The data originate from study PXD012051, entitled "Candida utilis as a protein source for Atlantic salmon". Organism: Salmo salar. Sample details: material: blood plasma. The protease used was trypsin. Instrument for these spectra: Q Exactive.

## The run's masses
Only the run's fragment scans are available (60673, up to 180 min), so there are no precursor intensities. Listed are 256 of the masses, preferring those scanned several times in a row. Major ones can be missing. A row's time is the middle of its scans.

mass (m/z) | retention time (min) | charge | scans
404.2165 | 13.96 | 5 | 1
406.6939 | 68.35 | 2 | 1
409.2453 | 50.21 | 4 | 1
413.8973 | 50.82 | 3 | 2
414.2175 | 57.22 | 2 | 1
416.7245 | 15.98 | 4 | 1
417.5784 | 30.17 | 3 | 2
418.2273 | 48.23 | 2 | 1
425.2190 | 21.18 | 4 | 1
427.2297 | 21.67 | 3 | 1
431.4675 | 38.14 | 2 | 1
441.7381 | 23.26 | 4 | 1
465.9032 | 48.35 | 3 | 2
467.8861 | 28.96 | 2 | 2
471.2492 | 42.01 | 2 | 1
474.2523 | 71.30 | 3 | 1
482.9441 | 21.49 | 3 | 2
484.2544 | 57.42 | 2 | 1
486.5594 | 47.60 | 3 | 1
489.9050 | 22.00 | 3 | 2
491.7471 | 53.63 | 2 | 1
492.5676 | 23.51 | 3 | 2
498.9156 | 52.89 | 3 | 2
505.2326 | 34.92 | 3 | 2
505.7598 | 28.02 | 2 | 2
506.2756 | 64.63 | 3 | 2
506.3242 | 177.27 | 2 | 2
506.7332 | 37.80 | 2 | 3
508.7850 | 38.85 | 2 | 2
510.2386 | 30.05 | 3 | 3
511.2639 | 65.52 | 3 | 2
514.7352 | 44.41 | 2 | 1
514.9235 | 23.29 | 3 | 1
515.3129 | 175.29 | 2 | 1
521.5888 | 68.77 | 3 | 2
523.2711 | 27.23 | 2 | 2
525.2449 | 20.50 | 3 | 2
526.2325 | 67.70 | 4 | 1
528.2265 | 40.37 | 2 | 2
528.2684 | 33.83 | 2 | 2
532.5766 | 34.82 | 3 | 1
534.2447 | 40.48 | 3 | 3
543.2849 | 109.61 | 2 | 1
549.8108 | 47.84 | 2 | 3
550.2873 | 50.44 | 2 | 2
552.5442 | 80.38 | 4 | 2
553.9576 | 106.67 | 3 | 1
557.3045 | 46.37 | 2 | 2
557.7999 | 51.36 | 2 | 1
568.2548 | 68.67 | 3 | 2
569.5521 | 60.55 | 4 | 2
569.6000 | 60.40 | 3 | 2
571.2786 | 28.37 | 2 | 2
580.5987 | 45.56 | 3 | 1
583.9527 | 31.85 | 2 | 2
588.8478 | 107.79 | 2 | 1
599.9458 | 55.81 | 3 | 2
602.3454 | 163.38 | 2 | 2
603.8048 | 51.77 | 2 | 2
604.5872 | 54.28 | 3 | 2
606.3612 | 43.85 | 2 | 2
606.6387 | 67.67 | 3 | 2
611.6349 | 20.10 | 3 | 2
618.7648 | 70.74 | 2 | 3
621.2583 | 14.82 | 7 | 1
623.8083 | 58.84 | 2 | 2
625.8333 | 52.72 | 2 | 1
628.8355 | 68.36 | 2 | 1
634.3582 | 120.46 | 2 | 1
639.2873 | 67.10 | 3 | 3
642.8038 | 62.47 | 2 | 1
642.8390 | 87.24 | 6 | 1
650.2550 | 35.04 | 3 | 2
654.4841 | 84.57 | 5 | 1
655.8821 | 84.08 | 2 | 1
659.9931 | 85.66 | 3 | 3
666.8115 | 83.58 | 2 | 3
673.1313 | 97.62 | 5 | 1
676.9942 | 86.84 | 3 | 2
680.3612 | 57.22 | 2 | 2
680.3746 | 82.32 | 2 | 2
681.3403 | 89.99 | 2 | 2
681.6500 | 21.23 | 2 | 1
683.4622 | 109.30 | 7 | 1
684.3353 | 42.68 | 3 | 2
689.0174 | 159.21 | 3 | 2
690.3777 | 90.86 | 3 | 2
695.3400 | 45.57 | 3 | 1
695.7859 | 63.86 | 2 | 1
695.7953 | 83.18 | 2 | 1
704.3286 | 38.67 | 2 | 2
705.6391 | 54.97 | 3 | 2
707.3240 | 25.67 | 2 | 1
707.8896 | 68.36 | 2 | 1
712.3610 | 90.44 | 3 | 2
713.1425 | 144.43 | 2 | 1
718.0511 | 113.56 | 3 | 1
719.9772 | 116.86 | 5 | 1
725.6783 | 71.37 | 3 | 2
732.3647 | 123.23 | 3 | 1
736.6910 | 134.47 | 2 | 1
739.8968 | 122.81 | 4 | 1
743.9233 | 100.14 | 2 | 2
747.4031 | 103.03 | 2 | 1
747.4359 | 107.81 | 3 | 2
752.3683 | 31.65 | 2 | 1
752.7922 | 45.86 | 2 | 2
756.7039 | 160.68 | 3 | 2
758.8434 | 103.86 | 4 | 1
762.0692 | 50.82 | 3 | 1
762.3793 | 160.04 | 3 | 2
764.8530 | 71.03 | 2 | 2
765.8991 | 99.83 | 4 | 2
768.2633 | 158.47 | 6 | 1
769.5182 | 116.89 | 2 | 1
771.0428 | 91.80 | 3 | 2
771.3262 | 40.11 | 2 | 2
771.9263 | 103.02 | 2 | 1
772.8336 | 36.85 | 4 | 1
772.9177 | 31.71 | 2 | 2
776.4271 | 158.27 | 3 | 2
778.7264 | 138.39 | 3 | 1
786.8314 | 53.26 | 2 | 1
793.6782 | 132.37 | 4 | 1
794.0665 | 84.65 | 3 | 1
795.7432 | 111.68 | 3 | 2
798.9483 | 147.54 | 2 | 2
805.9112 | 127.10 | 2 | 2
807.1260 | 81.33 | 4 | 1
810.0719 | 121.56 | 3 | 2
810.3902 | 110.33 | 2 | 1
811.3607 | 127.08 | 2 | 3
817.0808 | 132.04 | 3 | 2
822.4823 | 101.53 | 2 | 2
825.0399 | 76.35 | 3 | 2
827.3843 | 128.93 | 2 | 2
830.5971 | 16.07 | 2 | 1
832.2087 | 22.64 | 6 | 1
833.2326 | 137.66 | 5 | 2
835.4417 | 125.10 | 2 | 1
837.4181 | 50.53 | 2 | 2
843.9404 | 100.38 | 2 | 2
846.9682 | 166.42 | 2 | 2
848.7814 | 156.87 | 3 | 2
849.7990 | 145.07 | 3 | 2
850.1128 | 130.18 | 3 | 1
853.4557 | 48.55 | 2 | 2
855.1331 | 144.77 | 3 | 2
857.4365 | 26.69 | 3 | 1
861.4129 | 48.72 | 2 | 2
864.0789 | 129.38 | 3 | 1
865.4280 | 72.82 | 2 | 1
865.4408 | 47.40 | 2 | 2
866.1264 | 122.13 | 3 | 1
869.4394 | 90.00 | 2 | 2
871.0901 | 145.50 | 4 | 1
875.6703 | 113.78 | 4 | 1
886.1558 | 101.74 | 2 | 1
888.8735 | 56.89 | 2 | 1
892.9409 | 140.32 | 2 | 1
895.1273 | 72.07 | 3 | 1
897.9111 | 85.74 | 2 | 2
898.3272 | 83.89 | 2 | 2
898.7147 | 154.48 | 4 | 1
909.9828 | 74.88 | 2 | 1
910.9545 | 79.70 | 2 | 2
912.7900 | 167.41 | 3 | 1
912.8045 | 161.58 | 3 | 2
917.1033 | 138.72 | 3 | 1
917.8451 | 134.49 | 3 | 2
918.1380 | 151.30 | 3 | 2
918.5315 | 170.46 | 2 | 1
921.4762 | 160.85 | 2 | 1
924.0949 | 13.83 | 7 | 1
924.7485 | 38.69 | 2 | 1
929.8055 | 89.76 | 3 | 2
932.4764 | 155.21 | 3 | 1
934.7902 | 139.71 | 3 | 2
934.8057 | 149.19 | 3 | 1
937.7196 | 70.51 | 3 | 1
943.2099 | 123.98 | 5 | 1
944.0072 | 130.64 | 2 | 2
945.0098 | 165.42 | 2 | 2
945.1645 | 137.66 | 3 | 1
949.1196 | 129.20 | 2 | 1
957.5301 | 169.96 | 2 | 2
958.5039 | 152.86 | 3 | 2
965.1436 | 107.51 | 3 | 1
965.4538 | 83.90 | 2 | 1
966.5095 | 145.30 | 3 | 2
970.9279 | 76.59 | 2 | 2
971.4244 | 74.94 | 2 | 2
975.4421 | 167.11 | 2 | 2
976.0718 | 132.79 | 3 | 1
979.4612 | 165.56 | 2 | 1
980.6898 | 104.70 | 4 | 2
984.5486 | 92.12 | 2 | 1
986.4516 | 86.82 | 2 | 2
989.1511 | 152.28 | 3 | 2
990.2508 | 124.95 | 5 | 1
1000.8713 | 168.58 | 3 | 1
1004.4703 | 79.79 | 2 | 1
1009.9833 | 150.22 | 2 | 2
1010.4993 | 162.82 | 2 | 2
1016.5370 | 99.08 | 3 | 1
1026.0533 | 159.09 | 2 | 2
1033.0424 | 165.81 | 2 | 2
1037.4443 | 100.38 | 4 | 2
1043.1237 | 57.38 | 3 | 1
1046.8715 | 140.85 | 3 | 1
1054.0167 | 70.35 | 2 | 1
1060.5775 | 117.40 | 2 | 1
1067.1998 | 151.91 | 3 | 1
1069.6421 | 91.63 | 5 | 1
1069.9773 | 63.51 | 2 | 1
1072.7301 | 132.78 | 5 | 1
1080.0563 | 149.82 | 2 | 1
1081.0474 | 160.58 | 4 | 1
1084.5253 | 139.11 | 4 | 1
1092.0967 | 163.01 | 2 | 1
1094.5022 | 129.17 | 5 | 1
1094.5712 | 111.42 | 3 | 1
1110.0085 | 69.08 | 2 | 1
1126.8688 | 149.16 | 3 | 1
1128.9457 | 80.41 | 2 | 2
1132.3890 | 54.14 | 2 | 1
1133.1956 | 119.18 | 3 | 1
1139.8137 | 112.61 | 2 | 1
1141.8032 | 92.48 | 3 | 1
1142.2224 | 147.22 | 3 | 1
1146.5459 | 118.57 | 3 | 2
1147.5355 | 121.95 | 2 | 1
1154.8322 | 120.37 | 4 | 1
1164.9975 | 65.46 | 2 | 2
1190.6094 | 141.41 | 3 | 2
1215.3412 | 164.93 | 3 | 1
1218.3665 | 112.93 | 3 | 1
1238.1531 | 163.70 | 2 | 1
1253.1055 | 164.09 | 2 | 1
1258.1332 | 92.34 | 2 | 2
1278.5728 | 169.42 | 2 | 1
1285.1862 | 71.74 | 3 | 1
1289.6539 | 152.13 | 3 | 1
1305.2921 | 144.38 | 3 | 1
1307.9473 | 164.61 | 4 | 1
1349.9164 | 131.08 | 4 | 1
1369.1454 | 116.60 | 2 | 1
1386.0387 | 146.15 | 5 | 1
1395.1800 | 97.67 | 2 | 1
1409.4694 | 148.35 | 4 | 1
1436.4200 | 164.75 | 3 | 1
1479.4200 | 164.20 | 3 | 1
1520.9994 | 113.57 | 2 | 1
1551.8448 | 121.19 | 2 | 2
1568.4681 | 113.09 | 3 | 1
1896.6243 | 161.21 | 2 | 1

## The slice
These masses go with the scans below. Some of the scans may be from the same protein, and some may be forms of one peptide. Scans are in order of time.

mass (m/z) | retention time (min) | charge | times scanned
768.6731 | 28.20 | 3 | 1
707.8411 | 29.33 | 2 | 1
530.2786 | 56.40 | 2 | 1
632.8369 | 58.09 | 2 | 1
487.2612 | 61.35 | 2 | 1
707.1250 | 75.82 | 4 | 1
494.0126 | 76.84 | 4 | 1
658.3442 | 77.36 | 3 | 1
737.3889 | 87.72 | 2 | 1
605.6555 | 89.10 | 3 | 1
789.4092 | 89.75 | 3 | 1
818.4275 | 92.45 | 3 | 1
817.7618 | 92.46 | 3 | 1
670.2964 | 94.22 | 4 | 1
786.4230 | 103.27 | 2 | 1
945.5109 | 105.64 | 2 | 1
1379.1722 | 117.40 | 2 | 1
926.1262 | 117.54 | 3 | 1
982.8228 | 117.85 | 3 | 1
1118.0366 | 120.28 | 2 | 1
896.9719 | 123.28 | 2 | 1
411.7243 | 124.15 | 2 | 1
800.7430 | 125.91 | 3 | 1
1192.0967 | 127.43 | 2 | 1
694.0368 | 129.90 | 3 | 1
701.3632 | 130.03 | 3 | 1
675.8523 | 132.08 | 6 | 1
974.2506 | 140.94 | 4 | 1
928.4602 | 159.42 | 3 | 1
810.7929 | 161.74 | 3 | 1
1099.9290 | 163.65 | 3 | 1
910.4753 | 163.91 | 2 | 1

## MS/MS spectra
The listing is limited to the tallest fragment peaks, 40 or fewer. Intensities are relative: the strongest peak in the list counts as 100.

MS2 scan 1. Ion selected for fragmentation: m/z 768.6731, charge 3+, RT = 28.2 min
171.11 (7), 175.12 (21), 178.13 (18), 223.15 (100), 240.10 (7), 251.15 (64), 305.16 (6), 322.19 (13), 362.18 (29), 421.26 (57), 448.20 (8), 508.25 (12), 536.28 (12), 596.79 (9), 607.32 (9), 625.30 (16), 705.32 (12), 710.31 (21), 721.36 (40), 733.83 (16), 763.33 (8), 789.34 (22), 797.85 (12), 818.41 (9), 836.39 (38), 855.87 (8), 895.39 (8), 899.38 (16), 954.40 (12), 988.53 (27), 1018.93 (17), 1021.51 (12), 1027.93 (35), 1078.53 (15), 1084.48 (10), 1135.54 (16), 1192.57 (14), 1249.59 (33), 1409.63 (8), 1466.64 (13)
What it could be:
1. HIEQSDQGC(+57.02)GGGGGKDNADVFR - 99%
Source protein: Complement C5 isoform X1 (c5, A0A1S3PRG9)
Fragment assignments:
223.15	a_2
251.15	b_2
421.26	y_3
721.36	y_6
836.39	y_7
1249.59	y_13
362.18	b_3-H2O
789.34	y_16-NH3++
175.12	y_1
710.31	b_6
733.83	y_15++
625.30	y_13++
1135.54	y_11
1078.53	y_10
1192.57	y_12
1466.64	y_15
322.19	y_2
536.28	y_4
1021.51	y_9
797.85	y_16++
508.25	b_4
954.40	y_19-NH3++
607.32	y_5
596.79	y_12++
895.39	b_8
1409.63	y_14
448.20	b_8++
305.16	y_2-NH3

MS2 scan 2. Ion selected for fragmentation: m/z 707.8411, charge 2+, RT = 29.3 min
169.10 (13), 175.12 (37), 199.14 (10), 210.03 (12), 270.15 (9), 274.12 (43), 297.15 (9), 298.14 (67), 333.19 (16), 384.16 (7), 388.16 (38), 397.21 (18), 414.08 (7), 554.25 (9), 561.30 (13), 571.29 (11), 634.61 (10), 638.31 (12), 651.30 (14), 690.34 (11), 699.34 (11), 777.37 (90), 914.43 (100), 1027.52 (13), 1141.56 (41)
What it could be:
1. IC(+57.02)NLHSEVESAR - 99%
Source protein: Complement C5 isoform X1 (c5, A0A1S3PRG9)
Fragment assignments:
914.43	y_8
777.37	y_7
274.12	b_2
1141.56	y_10
388.16	b_3
175.12	y_1
333.19	y_3
651.30	y_11++
561.30	y_5
1027.52	y_9
638.31	b_5
690.34	y_6
571.29	y_10++

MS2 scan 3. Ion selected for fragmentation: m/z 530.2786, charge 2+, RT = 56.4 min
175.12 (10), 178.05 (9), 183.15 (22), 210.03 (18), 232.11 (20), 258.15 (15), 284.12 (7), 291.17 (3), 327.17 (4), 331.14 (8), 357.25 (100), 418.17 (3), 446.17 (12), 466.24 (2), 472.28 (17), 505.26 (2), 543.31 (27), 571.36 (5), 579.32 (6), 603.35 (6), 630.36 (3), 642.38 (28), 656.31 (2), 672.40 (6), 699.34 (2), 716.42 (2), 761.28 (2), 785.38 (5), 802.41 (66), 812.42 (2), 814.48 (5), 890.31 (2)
What it could be:
1. SGIC(+57.02)VADPIK - 99%
Source protein: Complement C5 isoform X1 (c5, A0A1S3PRG9)
Fragment assignments:
357.25	y_3
802.41	y_7
642.38	y_6
543.31	y_5
472.28	y_4
258.15	b_3
446.17	internal-C(+57.02)VAD
331.14	internal-GIC(+57.02)
284.12	internal-ADP
785.38	y_7-NH3
418.17	b_4

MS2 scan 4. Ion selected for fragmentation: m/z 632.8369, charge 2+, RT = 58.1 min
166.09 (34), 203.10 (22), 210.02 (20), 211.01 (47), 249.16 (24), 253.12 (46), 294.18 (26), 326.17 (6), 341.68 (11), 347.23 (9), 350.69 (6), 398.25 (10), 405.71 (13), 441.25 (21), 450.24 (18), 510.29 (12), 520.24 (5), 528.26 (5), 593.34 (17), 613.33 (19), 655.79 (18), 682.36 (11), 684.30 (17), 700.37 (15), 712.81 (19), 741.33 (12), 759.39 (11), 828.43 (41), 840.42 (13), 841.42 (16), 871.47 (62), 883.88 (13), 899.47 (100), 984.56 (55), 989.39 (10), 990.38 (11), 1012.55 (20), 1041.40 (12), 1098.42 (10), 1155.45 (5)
What it could be:
1. RLQGTGSQAISF - 99%
Source protein: Complement C5 isoform X1 (c5, A0A1S3PRG9)
Fragment assignments:
899.47	b_9
871.47	a_9
984.56	a_10
253.12	y_2
828.43	b_8
166.09	y_1
1012.55	b_10
450.24	b_9++
700.37	b_7
405.71	b_8-H2O++
341.68	b_7-H2O++
682.36	b_7-H2O
398.25	b_3
350.69	b_7++

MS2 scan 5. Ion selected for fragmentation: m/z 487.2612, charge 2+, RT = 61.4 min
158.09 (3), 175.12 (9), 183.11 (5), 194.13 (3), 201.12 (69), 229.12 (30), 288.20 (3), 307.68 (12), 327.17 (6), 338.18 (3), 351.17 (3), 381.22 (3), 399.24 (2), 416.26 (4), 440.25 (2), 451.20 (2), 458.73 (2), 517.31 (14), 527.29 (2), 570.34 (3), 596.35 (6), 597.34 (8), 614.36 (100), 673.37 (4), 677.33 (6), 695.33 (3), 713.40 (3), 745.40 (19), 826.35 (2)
What it could be:
1. DLMPTQIR - 99%
Source protein: Complement C5 isoform X1 (c5, A0A1S3PRG9)
Fragment assignments:
614.36	y_5
201.12	a_2
229.12	b_2
745.40	y_6
517.31	y_4
307.68	y_5++
175.12	y_1
597.34	y_5-NH3
327.17	internal-PTQ
596.35	y_5-H2O
416.26	y_3
288.20	y_2
158.09	y_1-NH3
440.25	internal-PTQI
399.24	y_3-NH3

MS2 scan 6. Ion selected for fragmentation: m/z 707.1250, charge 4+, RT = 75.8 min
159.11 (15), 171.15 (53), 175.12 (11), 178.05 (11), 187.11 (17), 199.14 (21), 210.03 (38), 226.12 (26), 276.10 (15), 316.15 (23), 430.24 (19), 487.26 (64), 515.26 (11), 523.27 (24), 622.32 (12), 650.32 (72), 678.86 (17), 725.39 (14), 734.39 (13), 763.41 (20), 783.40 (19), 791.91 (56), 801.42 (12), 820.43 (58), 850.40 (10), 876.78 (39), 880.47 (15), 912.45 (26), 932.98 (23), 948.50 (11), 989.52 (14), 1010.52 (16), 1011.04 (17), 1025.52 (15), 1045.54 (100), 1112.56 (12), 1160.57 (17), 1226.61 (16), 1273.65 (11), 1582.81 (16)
What it could be:
1. VVPEGIRTEELSGGKLDPQGLYGPASR - 90%
Source protein: Complement C5 isoform X1 (c5, A0A1S3PRG9)
Fragment assignments:
1045.54	y_10
650.32	y_6
487.26	y_5
820.43	y_8
171.15	a_2
226.12	internal-PQ
523.27	y_10++
199.14	b_2
763.41	y_7
430.24	y_4
1160.57	y_11
948.50	y_9
175.12	y_1
1273.65	y_12

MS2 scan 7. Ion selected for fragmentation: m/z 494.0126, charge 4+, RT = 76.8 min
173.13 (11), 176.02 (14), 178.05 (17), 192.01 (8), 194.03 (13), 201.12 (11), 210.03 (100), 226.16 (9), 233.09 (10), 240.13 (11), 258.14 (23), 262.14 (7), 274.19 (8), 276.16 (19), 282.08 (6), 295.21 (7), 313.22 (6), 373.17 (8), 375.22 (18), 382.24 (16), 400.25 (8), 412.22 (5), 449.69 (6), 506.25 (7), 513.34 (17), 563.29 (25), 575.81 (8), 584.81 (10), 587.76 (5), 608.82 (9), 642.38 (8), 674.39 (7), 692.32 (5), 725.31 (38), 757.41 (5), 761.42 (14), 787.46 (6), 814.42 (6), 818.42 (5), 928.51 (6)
What it could be:
1. KALSLEDGPKELEGMVEK - 99%
Source protein: Complement C5 isoform X1 (c5, A0A1S3PRG9)
Fragment assignments:
563.29	y_5
258.14	y_2-H2O
276.16	y_2
375.22	y_3
513.34	b_5
382.24	b_4-H2O
584.81	b_11++
608.82	y_11++
400.25	b_4
575.81	b_11-H2O++
642.38	b_6
295.21	b_3-H2O
313.22	b_3
814.42	b_8
757.41	b_7
412.22	internal-GPKE
692.32	y_6

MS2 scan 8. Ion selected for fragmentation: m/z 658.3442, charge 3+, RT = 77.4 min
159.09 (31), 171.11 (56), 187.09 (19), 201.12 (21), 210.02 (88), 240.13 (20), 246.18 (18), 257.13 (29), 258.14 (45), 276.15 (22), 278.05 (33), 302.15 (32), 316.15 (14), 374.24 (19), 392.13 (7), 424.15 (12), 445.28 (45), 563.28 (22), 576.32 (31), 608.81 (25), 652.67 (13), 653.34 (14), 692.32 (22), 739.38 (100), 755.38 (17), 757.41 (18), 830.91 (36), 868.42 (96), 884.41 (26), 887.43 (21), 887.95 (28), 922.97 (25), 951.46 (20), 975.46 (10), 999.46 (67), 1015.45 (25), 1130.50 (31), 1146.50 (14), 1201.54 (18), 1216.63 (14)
Same neutral mass as scan 7, at another charge. The peaks in common include that scan's b_7, y_2, y_5, y_6 and y_11++.
What it could be:
1. KALSLEDGPKELEGMVEK - 90%
Source protein: Complement C5 isoform X1 (c5, A0A1S3PRG9)
Fragment assignments:
258.14	y_2-H2O
830.91	y_15++
922.97	y_17++
608.81	y_11++
692.32	y_6
563.28	y_5
276.15	y_2
757.41	b_7
1216.63	y_11
652.67	precursor-NH3+++

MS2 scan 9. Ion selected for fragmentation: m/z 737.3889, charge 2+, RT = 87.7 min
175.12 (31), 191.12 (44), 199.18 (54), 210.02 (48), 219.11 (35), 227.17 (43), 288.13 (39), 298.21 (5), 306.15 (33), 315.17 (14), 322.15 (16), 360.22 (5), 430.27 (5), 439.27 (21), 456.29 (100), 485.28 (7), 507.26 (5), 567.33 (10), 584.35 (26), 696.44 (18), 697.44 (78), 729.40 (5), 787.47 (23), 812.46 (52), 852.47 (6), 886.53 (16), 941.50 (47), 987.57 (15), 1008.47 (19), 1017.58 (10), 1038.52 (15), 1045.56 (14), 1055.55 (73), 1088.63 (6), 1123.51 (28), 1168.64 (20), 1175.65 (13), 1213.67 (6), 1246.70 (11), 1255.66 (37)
What it could be:
1. AFSLNEDLQPALR - 99%
Source protein: Complement C5 isoform X1 (c5, A0A1S3PRG9)
Fragment assignments:
456.29	y_4
697.44	y_6
1055.55	y_9
812.46	y_7
941.50	y_8
191.12	a_2
288.13	b_3-H2O
1255.66	y_11
219.11	b_2
306.15	b_3
175.12	y_1
584.35	y_5
439.27	y_4-NH3
1168.64	y_10
1038.52	y_9-NH3
315.17	internal-SLN

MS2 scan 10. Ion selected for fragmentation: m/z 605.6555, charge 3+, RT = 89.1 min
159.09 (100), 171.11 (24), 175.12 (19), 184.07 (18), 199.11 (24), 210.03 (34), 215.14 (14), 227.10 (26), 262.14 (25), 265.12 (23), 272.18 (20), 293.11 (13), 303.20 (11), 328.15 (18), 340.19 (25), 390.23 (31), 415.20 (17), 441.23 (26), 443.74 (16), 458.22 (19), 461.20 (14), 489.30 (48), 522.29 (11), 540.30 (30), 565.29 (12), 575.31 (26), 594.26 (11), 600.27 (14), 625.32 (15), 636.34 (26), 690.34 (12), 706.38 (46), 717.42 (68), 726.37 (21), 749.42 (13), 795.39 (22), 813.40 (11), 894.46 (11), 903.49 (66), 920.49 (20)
What it could be:
1. TPELVADSVWIDVKDK - 98%
Source protein: Complement C5 isoform X1 (c5, A0A1S3PRG9)
Fragment assignments:
159.09	Imm-W
717.42	y_6
903.49	y_7
489.30	y_4
390.23	y_3
540.30	b_5
227.10	internal-PE
441.23	b_4
340.19	internal-PEL
262.14	y_2
199.11	b_2
171.11	a_2
795.39	b_8-H2O
726.37	b_7
328.15	b_3
415.20	internal-WID
443.74	y_7-NH3++
625.32	internal-PELVAD
522.29	b_5-H2O
894.46	b_9-H2O
813.40	b_8

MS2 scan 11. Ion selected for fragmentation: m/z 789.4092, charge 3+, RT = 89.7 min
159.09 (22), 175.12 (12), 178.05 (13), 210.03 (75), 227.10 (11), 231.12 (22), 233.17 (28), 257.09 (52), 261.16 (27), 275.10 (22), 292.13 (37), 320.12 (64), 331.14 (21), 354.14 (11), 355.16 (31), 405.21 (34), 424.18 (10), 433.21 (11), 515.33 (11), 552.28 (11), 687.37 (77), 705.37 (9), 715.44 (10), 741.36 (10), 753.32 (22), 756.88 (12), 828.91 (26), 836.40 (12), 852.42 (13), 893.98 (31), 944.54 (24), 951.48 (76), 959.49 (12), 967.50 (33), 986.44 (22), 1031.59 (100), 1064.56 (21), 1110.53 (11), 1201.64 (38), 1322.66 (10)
What it could be:
1. N(+0.98)GFLFIQTDKHIYTPEQSVK - 85%
Source protein: Complement C5 isoform X1 (c5, A0A1S3PRG9)
Fragment assignments:
687.37	y_6
951.48	y_8
320.12	b_3
1201.64	y_10
292.13	a_3
405.21	a_4
967.50	y_16++
893.98	y_15++
355.16	internal-PEQ
828.91	y_14-NH3++
1064.56	y_9
433.21	b_4

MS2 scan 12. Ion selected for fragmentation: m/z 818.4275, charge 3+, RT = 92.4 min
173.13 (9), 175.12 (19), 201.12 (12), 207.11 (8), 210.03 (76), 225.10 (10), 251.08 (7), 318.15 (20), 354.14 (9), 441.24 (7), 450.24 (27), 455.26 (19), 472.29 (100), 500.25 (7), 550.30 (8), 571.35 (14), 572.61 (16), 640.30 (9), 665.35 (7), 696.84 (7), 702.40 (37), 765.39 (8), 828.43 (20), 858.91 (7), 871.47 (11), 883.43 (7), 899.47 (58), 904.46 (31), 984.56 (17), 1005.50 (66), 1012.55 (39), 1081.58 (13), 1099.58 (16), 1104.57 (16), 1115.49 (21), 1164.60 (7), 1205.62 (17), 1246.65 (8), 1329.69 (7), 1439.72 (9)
What it could be:
1. RLQGTGSQAISFTVTSDMVPSIR isolated at M+2 - 99%
Source protein: Complement C5 isoform X1 (c5, A0A1S3PRG9)
Fragment assignments:
472.29	y_4
1005.50	y_9
899.47	b_9
1012.55	b_10
702.40	y_6
904.46	y_8
450.24	b_9++
828.43	b_8
175.12	y_1
455.26	y_4-NH3
984.56	a_10
1205.62	y_11
1104.57	y_10
1099.58	b_11
571.35	y_5
1081.58	b_11-H2O
201.12	internal-IS
1439.72	y_13
173.13	internal-IS-CO
1246.65	b_12
550.30	b_11++
665.35	b_13-H2O++
441.24	b_9-H2O++
1329.69	b_13-H2O

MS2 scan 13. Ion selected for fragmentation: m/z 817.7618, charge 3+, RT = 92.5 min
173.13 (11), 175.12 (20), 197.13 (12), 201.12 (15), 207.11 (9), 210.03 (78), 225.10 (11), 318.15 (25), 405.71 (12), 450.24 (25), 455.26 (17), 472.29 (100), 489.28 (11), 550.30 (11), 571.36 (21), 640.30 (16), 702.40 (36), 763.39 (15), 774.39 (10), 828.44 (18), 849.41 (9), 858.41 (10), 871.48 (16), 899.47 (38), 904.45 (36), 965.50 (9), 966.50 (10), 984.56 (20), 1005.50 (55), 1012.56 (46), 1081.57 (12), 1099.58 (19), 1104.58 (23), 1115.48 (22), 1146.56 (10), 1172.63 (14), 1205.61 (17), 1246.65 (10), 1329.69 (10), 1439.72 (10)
Compared with scan 4, the neutral mass is about 1186.60 Da heavier. Recurring here: that scan's b_8, b_9, b_9++ and b_10. Shifted by that mass: that scan's y_2 to 1439.72 (y_13 here).
What it could be:
1. RLQGTGSQAISFTVTSDMVPSIR - 99%
Source protein: Complement C5 isoform X1 (c5, A0A1S3PRG9)
Fragment assignments:
472.29	y_4
1005.50	y_9
1012.56	b_10
899.47	b_9
702.40	y_6
904.45	y_8
450.24	b_9++
1104.58	y_10
571.36	y_5
175.12	y_1
984.56	a_10
1099.58	b_11
828.44	b_8
455.26	y_4-NH3
1205.61	y_11
201.12	internal-IS
405.71	b_8-H2O++
1081.57	b_11-H2O
197.13	internal-VP
173.13	internal-IS-CO
550.30	b_11++
1246.65	b_12
1329.69	b_13-H2O
1439.72	y_13

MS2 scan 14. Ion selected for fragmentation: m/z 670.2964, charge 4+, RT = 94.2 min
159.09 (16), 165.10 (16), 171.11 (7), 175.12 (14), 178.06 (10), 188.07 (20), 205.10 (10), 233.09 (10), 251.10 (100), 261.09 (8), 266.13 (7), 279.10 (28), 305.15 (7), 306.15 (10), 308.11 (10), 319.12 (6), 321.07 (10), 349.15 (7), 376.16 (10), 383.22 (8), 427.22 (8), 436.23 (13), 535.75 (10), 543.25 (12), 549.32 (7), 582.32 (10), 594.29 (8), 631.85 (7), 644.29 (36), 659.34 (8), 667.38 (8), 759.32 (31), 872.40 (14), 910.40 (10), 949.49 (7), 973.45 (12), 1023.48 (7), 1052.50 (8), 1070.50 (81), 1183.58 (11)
What it could be:
1. DYFC(+57.02)C(+57.02)WQGLHQIPTLDTC(+57.02)AHR - 99%
Source protein: Complement C5 isoform X1 (c5, A0A1S3PRG9)
Fragment assignments:
251.10	a_2
1070.50	y_9
644.29	y_5
759.32	y_6
279.10	b_2
159.09	Imm-W
872.40	y_7
175.12	y_1
436.23	internal-QGLH
973.45	y_8
543.25	y_4
1183.58	y_10
321.07	internal-C(+57.02)C(+57.02)
308.11	internal-FC(+57.02)
535.75	y_9++
427.22	internal-PTLD
261.09	b_2-H2O
1052.50	y_9-H2O
383.22	y_3
171.11	internal-GL
266.13	internal-HQ

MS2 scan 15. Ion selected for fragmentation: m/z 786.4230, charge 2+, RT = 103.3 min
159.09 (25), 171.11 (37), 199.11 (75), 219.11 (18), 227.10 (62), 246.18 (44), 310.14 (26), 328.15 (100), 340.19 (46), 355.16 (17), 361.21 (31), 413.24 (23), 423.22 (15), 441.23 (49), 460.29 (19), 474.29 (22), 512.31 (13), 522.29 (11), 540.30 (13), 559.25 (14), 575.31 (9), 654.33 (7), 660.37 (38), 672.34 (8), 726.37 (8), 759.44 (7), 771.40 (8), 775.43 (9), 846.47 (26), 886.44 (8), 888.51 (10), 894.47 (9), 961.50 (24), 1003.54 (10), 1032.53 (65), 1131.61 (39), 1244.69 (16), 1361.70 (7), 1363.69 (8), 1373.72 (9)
Against scan 10, this peptide measures about 243.11 Da lighter. The peaks in common include that scan's b_2, b_3, b_4 and b_5. Moved by the same mass: that scan's y_6 to 474.29 (y_4 here), y_7 to 660.37 (y_5 here).
What it could be:
1. TPELVADSVWIDVK - 99%
Source protein: Complement C5 isoform X1 (c5, A0A1S3PRG9)
Fragment assignments:
328.15	b_3
199.11	b_2
1032.53	y_9
227.10	internal-PE
441.23	b_4
340.19	internal-PEL
246.18	y_2
1131.61	y_10
660.37	y_5
171.11	a_2
361.21	y_3
310.14	b_3-H2O
846.47	y_7
159.09	Imm-W
961.50	y_8
413.24	a_4
474.29	y_4
1244.69	y_11
423.22	b_4-H2O
512.31	a_5
540.30	b_5
522.29	b_5-H2O
1373.72	y_12
759.44	y_6

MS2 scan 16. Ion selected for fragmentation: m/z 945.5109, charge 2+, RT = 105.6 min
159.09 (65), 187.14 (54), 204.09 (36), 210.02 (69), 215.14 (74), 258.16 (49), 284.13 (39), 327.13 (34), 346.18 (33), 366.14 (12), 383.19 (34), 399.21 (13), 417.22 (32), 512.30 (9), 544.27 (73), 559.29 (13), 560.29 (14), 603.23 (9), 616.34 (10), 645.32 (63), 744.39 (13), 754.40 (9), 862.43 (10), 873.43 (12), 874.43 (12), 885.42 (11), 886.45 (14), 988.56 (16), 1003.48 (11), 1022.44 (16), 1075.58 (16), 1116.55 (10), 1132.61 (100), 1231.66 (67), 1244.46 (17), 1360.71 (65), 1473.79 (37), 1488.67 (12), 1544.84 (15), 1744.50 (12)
What it could be:
1. TLMALEVGSHTLTFTLR - 99%
Source protein: Complement C5 isoform X1 (c5, A0A1S3PRG9)
Fragment assignments:
1132.61	y_10
215.14	b_2
1231.66	y_11
1360.71	y_12
187.14	a_2
1473.79	y_13
346.18	b_3
417.22	b_4
988.56	y_8
1075.58	y_9
1544.84	y_14
399.21	b_4-H2O
616.34	y_11++
512.30	b_5-H2O

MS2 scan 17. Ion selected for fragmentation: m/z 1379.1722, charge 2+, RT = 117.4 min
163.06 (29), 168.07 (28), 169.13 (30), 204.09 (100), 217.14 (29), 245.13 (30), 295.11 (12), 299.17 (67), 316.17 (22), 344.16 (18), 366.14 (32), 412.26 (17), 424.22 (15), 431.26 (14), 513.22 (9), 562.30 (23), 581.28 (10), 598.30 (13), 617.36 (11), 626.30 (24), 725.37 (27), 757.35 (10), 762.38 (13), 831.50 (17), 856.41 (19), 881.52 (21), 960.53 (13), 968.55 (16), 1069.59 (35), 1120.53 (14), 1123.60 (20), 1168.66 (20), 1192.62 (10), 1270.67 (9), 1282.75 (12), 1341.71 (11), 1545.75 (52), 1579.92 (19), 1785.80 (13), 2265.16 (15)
What it could be:
1. FLYMAVMVQEPTGGITQEAEMANVK - 90%
Source protein: Complement C5 isoform X1 (c5, A0A1S3PRG9)
Fragment assignments:
1545.75	y_15
725.37	b_6
626.30	b_5
562.30	y_5
856.41	b_7
424.22	b_3
431.26	y_4
1120.53	y_10
598.30	a_5
762.38	y_7

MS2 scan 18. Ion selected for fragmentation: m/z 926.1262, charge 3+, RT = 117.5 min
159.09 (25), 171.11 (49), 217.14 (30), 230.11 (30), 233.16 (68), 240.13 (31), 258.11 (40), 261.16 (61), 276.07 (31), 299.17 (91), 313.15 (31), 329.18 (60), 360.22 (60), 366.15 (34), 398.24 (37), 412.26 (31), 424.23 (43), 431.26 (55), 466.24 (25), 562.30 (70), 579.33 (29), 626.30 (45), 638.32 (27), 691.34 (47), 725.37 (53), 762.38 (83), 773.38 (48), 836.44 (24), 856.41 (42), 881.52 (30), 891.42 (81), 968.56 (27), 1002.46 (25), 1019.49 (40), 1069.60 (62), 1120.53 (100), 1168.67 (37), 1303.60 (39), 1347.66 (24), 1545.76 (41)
What it could be:
1. FLYMAVM(+15.99)VQEPTGGITQEAEMANVK isolated at M+3 - 85%
Source protein: Complement C5 isoform X1 (c5, A0A1S3PRG9)
Fragment assignments:
1120.53	y_10
762.38	y_7
891.42	y_8
562.30	y_5
233.16	a_2
261.16	b_2
329.18	internal-TGGI
360.22	y_3
431.26	y_4
725.37	b_6
171.11	internal-AV
773.38	y_15++
691.34	y_6
626.30	b_5
424.23	b_3
1545.76	y_15
258.11	internal-QE
1019.49	y_9
366.15	internal-YMA
313.15	internal-PTGG
230.11	internal-TQ
1002.46	y_9-NH3
1347.66	y_13

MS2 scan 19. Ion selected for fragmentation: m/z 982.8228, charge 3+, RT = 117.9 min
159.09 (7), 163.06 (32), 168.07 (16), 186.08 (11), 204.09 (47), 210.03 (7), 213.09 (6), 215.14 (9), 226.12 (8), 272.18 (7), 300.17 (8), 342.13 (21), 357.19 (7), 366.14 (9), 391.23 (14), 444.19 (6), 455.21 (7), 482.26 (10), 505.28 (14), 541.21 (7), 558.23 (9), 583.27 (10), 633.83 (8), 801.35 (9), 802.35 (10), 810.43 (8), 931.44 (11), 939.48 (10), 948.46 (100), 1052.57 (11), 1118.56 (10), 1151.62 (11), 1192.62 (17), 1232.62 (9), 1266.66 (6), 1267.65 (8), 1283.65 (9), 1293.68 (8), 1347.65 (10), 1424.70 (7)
What it could be:
1. DPELQKVEIVDMTDVNGIPSMQNPFK isolated at M+2 - 98%
Source protein: Complement C5 isoform X1 (c5, A0A1S3PRG9)
Fragment assignments:
948.46	y_8
342.13	b_3
391.23	y_3
505.28	y_4
1151.62	b_10
1052.57	b_9
931.44	y_8-NH3
939.48	b_8
583.27	b_5
1118.56	y_10
558.23	internal-PSMQN
1232.62	y_11
633.83	b_11++
1267.65	b_11 13C
810.43	b_7
455.21	b_4
444.19	internal-PSMQ
213.09	b_2
1266.66	b_11

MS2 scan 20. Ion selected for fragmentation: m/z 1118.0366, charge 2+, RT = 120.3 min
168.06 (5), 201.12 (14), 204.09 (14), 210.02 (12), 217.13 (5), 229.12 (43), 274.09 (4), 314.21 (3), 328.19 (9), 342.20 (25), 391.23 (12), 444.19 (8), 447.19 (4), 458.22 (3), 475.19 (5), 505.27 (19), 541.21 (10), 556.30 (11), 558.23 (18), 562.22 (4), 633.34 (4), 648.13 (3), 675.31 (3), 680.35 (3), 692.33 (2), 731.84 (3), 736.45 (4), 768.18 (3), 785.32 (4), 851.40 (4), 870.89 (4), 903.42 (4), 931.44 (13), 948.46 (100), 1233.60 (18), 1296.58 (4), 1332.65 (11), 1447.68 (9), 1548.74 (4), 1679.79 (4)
What it could be:
1. VEIVDMTDVN(+0.98)GIPSMQNPFK - 95%
Source protein: Complement C5 isoform X1 (c5, A0A1S3PRG9)
Fragment assignments:
948.46	y_8
229.12	b_2
342.20	b_3
505.27	y_4
558.23	internal-PSMQN
1233.60	y_11
201.12	a_2
931.44	y_8-NH3
391.23	y_3
556.30	b_5
1332.65	y_12
328.19	internal-IVD
1447.68	y_13
444.19	internal-PSMQ
633.34	y_5
447.19	internal-VDMT
1548.74	y_14
851.40	y_7
1679.79	y_15
903.42	b_8
314.21	a_3

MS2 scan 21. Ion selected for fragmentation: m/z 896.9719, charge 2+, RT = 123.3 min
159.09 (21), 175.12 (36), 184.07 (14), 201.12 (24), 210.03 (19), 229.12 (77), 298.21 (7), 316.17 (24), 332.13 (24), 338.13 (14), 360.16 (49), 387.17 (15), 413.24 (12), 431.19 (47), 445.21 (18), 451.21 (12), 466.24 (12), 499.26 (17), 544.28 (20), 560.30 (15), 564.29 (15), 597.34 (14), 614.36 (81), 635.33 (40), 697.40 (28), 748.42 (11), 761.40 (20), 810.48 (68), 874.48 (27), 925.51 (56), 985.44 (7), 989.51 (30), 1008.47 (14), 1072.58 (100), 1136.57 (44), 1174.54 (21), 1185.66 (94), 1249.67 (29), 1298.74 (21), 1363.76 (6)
What it could be:
1. VEMAILFDLM(+15.99)PTQIR - 99%
Source protein: Complement C5 isoform X1 (c5, A0A1S3PRG9)
Fragment assignments:
1072.58	y_9-CH4SO
1185.66	y_10-CH4SO
614.36	y_5
229.12	b_2
810.48	y_7-CH4SO
925.51	y_8-CH4SO
360.16	b_3
431.19	b_4
1136.57	y_9
175.12	y_1
989.51	y_8
697.40	y_6-CH4SO
874.48	y_7
201.12	a_2
332.13	internal-EMA
316.17	internal-MAI
1298.74	y_11-CH4SO
761.40	y_6
544.28	b_5
445.21	internal-EMAI
298.21	internal-AIL

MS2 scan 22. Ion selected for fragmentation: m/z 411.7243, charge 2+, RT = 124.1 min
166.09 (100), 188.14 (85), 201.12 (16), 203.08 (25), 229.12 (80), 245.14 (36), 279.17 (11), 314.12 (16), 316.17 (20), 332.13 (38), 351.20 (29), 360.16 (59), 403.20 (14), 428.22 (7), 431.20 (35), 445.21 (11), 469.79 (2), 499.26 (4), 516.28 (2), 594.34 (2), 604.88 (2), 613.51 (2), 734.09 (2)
Compared with scan 21, this peptide measures about 970.50 Da lighter. The peaks in common include scan 21's b_2, b_3 and b_4.
What it could be:
1. VEMAILF - 98%
Source protein: Complement C5 isoform X1 (c5, A0A1S3PRG9)
Fragment assignments:
166.09	y_1
229.12	b_2
360.16	b_3
332.13	internal-EMA
431.20	b_4
203.08	internal-MA
316.17	internal-MAI
201.12	a_2
314.12	internal-EMA-H2O
403.20	a_4
445.21	internal-EMAI
279.17	y_2

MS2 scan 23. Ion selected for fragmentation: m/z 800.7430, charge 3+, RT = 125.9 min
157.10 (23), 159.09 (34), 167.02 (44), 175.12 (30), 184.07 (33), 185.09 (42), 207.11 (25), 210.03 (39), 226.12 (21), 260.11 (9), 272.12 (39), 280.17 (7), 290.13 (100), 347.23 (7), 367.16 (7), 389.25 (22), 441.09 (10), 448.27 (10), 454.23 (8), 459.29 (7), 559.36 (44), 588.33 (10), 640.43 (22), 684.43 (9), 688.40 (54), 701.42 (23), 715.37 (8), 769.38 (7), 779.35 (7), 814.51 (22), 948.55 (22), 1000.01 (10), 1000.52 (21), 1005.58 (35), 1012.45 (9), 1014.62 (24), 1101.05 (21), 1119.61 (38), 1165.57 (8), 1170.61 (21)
What it could be:
1. YADQFVTLNTQNGFLEAVTLR - 90%
Source protein: Complement C5 isoform X1 (c5, A0A1S3PRG9)
Fragment assignments:
688.40	y_6
559.36	y_5
1119.61	y_10
1005.58	y_9
175.12	y_1
207.11	a_2
389.25	y_3
948.55	y_8

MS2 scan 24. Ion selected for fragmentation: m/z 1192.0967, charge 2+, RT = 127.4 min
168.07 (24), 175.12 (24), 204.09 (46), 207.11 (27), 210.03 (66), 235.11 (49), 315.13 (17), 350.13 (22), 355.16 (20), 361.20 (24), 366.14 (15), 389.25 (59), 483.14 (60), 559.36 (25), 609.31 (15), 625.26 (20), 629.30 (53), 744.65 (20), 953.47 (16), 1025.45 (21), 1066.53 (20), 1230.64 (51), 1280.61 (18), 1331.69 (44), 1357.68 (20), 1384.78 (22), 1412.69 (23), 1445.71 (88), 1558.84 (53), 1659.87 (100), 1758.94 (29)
What it could be:
1. YADQFVTLNTQN(-17.03)GFLEAVTLR - 45%
2. YADQFVTLNTQ(-17.03)NGFLEAVTLR - 25%
Source protein: Complement C5 isoform X1 (c5, A0A1S3PRG9), if the peptide is right
Fragment assignments (first sequence):
1659.87	y_15
389.25	y_3
1558.84	y_14
1230.64	y_11
235.11	b_2
1331.69	y_12
1758.94	y_16
207.11	a_2
559.36	y_5
175.12	y_1
350.13	b_3
1066.53	y_19-NH3++
625.26	b_5

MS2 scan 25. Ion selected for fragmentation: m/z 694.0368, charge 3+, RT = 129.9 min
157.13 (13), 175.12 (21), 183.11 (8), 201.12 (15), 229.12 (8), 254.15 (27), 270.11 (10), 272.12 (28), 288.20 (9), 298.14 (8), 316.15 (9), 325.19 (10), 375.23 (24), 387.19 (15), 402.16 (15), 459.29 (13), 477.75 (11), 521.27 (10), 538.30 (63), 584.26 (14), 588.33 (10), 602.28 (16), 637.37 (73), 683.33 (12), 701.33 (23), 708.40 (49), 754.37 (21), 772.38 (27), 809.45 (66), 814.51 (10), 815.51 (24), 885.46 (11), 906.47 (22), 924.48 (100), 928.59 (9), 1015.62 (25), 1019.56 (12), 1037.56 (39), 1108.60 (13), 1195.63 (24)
What it could be:
1. TGQDSLVALSAIDTAVYSLR - 99%
Source protein: Complement C5 isoform X1 (c5, A0A1S3PRG9)
Fragment assignments:
924.48	y_8
637.37	y_5
809.45	y_7
538.30	y_4
708.40	y_6
1037.56	y_9
772.38	b_8
375.23	y_3
1195.63	y_11
906.47	y_8-H2O
754.37	b_8-H2O
175.12	y_1
602.28	b_6
201.12	internal-SL
402.16	b_4
387.19	internal-SAID
584.26	b_6-H2O
1108.60	y_10
1019.56	y_9-H2O
683.33	b_7-H2O
270.11	b_3-NH3
521.27	y_4-NH3
288.20	y_2
316.15	internal-DSL
298.14	internal-DSL-H2O
183.11	internal-SL-H2O
229.12	internal-ID

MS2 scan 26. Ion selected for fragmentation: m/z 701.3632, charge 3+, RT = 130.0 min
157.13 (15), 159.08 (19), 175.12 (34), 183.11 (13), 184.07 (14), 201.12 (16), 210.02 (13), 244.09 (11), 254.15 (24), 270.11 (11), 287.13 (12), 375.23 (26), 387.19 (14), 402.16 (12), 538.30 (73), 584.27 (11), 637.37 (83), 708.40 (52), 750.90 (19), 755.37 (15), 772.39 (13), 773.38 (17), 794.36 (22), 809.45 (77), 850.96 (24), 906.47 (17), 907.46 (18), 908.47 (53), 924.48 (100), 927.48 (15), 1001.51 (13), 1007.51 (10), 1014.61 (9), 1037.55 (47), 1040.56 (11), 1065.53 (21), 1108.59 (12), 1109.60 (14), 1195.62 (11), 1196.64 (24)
What it could be: no confident match

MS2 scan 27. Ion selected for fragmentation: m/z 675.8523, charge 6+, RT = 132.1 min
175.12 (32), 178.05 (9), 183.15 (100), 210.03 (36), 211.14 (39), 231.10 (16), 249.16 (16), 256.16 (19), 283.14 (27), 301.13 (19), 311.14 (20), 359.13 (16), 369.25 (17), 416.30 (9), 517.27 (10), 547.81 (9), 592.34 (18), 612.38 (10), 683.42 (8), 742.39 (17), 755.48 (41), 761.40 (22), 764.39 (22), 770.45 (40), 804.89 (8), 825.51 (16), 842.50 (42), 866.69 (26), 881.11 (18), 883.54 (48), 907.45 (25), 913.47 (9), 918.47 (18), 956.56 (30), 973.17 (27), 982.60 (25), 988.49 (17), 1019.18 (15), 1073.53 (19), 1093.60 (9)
What it could be:
1. VLPIYFVYHYLETTSRWNIMGLEEHNSPLELKR isolated at M+2 - 70%
2. VLPIYFVYHYLETTSRWN(+0.98)IMGLEEHNSPLELKR isolated at M+1 - 15%
Source protein: Complement C5 isoform X1 (c5, A0A1S3PRG9)
Fragment assignments (first sequence):
842.50	y_7
755.48	y_6
175.12	y_1
956.56	y_8
761.40	y_13++
918.47	y_23+++
416.30	y_3
1093.60	y_9

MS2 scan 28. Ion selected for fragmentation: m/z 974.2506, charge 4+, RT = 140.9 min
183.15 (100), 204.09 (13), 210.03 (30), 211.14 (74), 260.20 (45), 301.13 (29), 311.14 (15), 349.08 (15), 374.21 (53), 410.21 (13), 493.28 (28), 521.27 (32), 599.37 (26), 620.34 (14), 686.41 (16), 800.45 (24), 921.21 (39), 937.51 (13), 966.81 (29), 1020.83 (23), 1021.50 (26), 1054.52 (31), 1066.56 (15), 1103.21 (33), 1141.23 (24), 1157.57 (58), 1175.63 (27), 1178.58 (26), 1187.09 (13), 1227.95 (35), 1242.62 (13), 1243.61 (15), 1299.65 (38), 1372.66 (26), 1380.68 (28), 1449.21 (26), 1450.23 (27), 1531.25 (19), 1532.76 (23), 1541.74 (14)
What it could be:
1. VLPIYFVYHYLETTSRWNIMGLEEHNSPLELK isolated at M+2 - 85%
2. VLPIYFVYHYLETTSRWN(+0.98)IMGLEEHNSPLELK isolated at M+1 - 5%
Source protein: Complement C5 isoform X1 (c5, A0A1S3PRG9)
Fragment assignments (first sequence):
374.21	internal-PIY
260.20	y_2
521.27	internal-PIYF
1380.68	y_23++
599.37	y_5
1178.58	y_10-NH3
1449.21	y_24++
800.45	y_7
1020.83	y_25+++
686.41	y_6
1066.56	y_9
620.34	internal-PIYFV
410.21	internal-YFV
1242.62	y_21++
937.51	y_8

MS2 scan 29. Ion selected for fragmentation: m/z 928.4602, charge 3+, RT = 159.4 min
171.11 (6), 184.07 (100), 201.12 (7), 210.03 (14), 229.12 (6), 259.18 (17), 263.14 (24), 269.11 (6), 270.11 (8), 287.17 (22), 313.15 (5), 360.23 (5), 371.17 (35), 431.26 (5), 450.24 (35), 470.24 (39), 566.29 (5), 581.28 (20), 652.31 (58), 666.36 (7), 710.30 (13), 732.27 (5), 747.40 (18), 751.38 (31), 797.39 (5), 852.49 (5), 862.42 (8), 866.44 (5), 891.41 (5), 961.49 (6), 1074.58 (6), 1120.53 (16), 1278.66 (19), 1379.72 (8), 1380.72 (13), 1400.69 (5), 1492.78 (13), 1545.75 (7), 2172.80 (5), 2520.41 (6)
What it could be:
1. (+26.02)-FLYMAVMVQEPTGGITQEAEMANVK - 40%
Source protein: Complement C5 isoform X1 (c5, A0A1S3PRG9), if the peptide is right
Fragment assignments:
652.31	b_5
450.24	b_3
751.38	b_6
287.17	b_2
581.28	b_4
259.18	a_2
1120.53	y_10
1545.75	y_15
313.15	internal-PTGG
891.41	y_8
360.23	y_3
431.26	y_4

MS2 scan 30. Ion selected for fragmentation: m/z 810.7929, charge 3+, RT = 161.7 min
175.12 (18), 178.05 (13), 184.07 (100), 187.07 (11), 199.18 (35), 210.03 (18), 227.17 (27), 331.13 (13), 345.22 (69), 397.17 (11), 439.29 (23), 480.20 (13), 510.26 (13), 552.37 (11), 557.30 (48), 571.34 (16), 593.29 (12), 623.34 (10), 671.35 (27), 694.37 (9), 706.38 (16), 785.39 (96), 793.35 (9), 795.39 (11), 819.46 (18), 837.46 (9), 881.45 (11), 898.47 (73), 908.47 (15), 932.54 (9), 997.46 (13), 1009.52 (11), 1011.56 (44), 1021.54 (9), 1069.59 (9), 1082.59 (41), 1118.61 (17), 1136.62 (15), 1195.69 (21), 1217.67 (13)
What it could be:
1. LLTIN(-17.03)GEILGEVLAILNNPDGLR - 70%
Source protein: Complement C5 isoform X1 (c5, A0A1S3PRG9), if the peptide is right
Fragment assignments:
785.39	y_7
898.47	y_8
345.22	y_3
557.30	y_5
1011.56	y_9
1082.59	y_10
199.18	a_2
227.17	b_2
671.35	y_6
1195.69	y_11
175.12	y_1
819.46	b_8-H2O
1118.61	b_11-H2O
706.38	b_7-H2O
1136.62	b_11
1217.67	b_12-H2O
881.45	y_8-NH3
187.07	internal-GE
397.17	internal-IN(-17.03)GE
932.54	b_9-H2O
837.46	b_8

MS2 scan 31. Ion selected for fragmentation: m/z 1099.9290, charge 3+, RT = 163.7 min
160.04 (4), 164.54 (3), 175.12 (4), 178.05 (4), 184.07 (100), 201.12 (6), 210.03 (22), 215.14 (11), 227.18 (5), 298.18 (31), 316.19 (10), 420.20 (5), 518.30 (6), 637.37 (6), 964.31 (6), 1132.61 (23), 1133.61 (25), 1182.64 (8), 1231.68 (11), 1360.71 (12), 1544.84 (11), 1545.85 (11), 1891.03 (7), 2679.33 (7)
What it could be:
1. TTLLESGSVGLVTFTLMALEVGSHTLTFTLR isolated at M+3 - 60%
Source protein: Complement C5 isoform X1 (c5, A0A1S3PRG9), if the peptide is right
Fragment assignments:
298.18	b_3-H2O
1133.61	y_10 13C
1132.61	y_10
1360.71	y_12
1545.85	y_14 13C
1231.68	y_11
1544.84	y_14
316.19	b_3
518.30	y_4-H2O
637.37	y_5
175.12	y_1

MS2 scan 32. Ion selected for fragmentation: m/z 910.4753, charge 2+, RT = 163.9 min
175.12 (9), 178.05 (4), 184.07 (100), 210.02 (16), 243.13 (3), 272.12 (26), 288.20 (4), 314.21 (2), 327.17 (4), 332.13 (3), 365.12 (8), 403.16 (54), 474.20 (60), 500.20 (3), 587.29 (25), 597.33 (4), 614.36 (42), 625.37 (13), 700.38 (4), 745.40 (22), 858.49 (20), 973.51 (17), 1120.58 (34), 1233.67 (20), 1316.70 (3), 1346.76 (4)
Compared with scan 5, the neutral mass is about 846.43 Da heavier. The peaks in common include that scan's y_1, y_2, y_5 and y_6.
What it could be:
1. (+43.01)-VEMAILFDLMPTQIR - 90%
Source protein: Complement C5 isoform X1 (c5, A0A1S3PRG9)
Fragment assignments:
474.20	b_4
403.16	b_3
614.36	y_5
1120.58	y_9
272.12	b_2
587.29	b_5
745.40	y_6
858.49	y_7
1233.67	y_10
973.51	y_8
175.12	y_1
700.38	b_6
597.33	y_5-NH3
327.17	internal-PTQ
1346.76	y_11
288.20	y_2
332.13	internal-EMA

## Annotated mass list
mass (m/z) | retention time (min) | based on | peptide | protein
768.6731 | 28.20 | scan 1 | HIEQSDQGC(+57.02)GGGGGKDNADVFR | Complement C5 isoform X1 (A0A1S3PRG9)
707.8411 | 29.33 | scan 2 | IC(+57.02)NLHSEVESAR | Complement C5 isoform X1 (A0A1S3PRG9)
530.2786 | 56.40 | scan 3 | SGIC(+57.02)VADPIK | Complement C5 isoform X1 (A0A1S3PRG9)
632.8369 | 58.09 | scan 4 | RLQGTGSQAISF | Complement C5 isoform X1 (A0A1S3PRG9)
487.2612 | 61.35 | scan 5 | DLMPTQIR | Complement C5 isoform X1 (A0A1S3PRG9)
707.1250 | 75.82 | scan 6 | VVPEGIRTEELSGGKLDPQGLYGPASR | Complement C5 isoform X1 (A0A1S3PRG9)
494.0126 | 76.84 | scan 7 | KALSLEDGPKELEGMVEK | Complement C5 isoform X1 (A0A1S3PRG9)
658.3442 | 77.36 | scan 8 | KALSLEDGPKELEGMVEK | Complement C5 isoform X1 (A0A1S3PRG9)
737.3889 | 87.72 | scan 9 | AFSLNEDLQPALR | Complement C5 isoform X1 (A0A1S3PRG9)
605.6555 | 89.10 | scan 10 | TPELVADSVWIDVKDK | Complement C5 isoform X1 (A0A1S3PRG9)
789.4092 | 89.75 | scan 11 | N(+0.98)GFLFIQTDKHIYTPEQSVK | Complement C5 isoform X1 (A0A1S3PRG9)
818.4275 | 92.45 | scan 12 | RLQGTGSQAISFTVTSDMVPSIR isolated at M+2 | Complement C5 isoform X1 (A0A1S3PRG9)
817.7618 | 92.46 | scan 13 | RLQGTGSQAISFTVTSDMVPSIR | Complement C5 isoform X1 (A0A1S3PRG9)
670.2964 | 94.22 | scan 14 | DYFC(+57.02)C(+57.02)WQGLHQIPTLDTC(+57.02)AHR | Complement C5 isoform X1 (A0A1S3PRG9)
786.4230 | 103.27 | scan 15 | TPELVADSVWIDVK | Complement C5 isoform X1 (A0A1S3PRG9)
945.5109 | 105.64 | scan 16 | TLMALEVGSHTLTFTLR | Complement C5 isoform X1 (A0A1S3PRG9)
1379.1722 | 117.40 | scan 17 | FLYMAVMVQEPTGGITQEAEMANVK | Complement C5 isoform X1 (A0A1S3PRG9)
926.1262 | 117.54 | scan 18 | FLYMAVM(+15.99)VQEPTGGITQEAEMANVK isolated at M+3 | Complement C5 isoform X1 (A0A1S3PRG9)
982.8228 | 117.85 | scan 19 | DPELQKVEIVDMTDVNGIPSMQNPFK isolated at M+2 | Complement C5 isoform X1 (A0A1S3PRG9)
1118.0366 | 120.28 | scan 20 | VEIVDMTDVN(+0.98)GIPSMQNPFK | Complement C5 isoform X1 (A0A1S3PRG9)
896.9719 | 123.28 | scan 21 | VEMAILFDLM(+15.99)PTQIR | Complement C5 isoform X1 (A0A1S3PRG9)
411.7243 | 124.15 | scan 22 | VEMAILF | Complement C5 isoform X1 (A0A1S3PRG9)
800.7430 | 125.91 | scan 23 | YADQFVTLNTQNGFLEAVTLR | Complement C5 isoform X1 (A0A1S3PRG9)
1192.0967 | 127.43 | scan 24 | YADQFVTLNTQN(-17.03)GFLEAVTLR (only a guess) | Complement C5 isoform X1 (A0A1S3PRG9), if the peptide is right
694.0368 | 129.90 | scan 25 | TGQDSLVALSAIDTAVYSLR | Complement C5 isoform X1 (A0A1S3PRG9)
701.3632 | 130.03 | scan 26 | no label | -
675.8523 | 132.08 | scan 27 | VLPIYFVYHYLETTSRWNIMGLEEHNSPLELKR isolated at M+2 (uncertain) | Complement C5 isoform X1 (A0A1S3PRG9)
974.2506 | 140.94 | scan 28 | VLPIYFVYHYLETTSRWNIMGLEEHNSPLELK isolated at M+2 | Complement C5 isoform X1 (A0A1S3PRG9)
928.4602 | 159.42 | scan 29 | (+26.02)-FLYMAVMVQEPTGGITQEAEMANVK (only a guess) | Complement C5 isoform X1 (A0A1S3PRG9), if the peptide is right
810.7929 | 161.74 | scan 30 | LLTIN(-17.03)GEILGEVLAILNNPDGLR (uncertain) | Complement C5 isoform X1 (A0A1S3PRG9), if the peptide is right
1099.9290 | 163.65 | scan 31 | TTLLESGSVGLVTFTLMALEVGSHTLTFTLR isolated at M+3 (uncertain) | Complement C5 isoform X1 (A0A1S3PRG9), if the peptide is right
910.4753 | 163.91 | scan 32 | (+43.01)-VEMAILFDLMPTQIR | Complement C5 isoform X1 (A0A1S3PRG9)

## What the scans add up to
- Scans 1, 2, 3, 4, 5, 6, 7, 8, 9, 10, 11, 12, 13, 14, 15, 16, 17, 18, 19, 20, 21, 22, 23, 25, 27, 28 and 32: 23 peptides of Complement C5 isoform X1 (c5, A0A1S3PRG9). These scans cover residues 67-87, 122-141, 144-156, 164-189, 302-344, 425-436, 521-543, 555-570, 598-617, 630-651, 698-718, 759-773, 819-828, 912-928, 944-970 and 1030-1062 of its 1692 residues. Scans 24, 29, 30 and 31 may belong here too.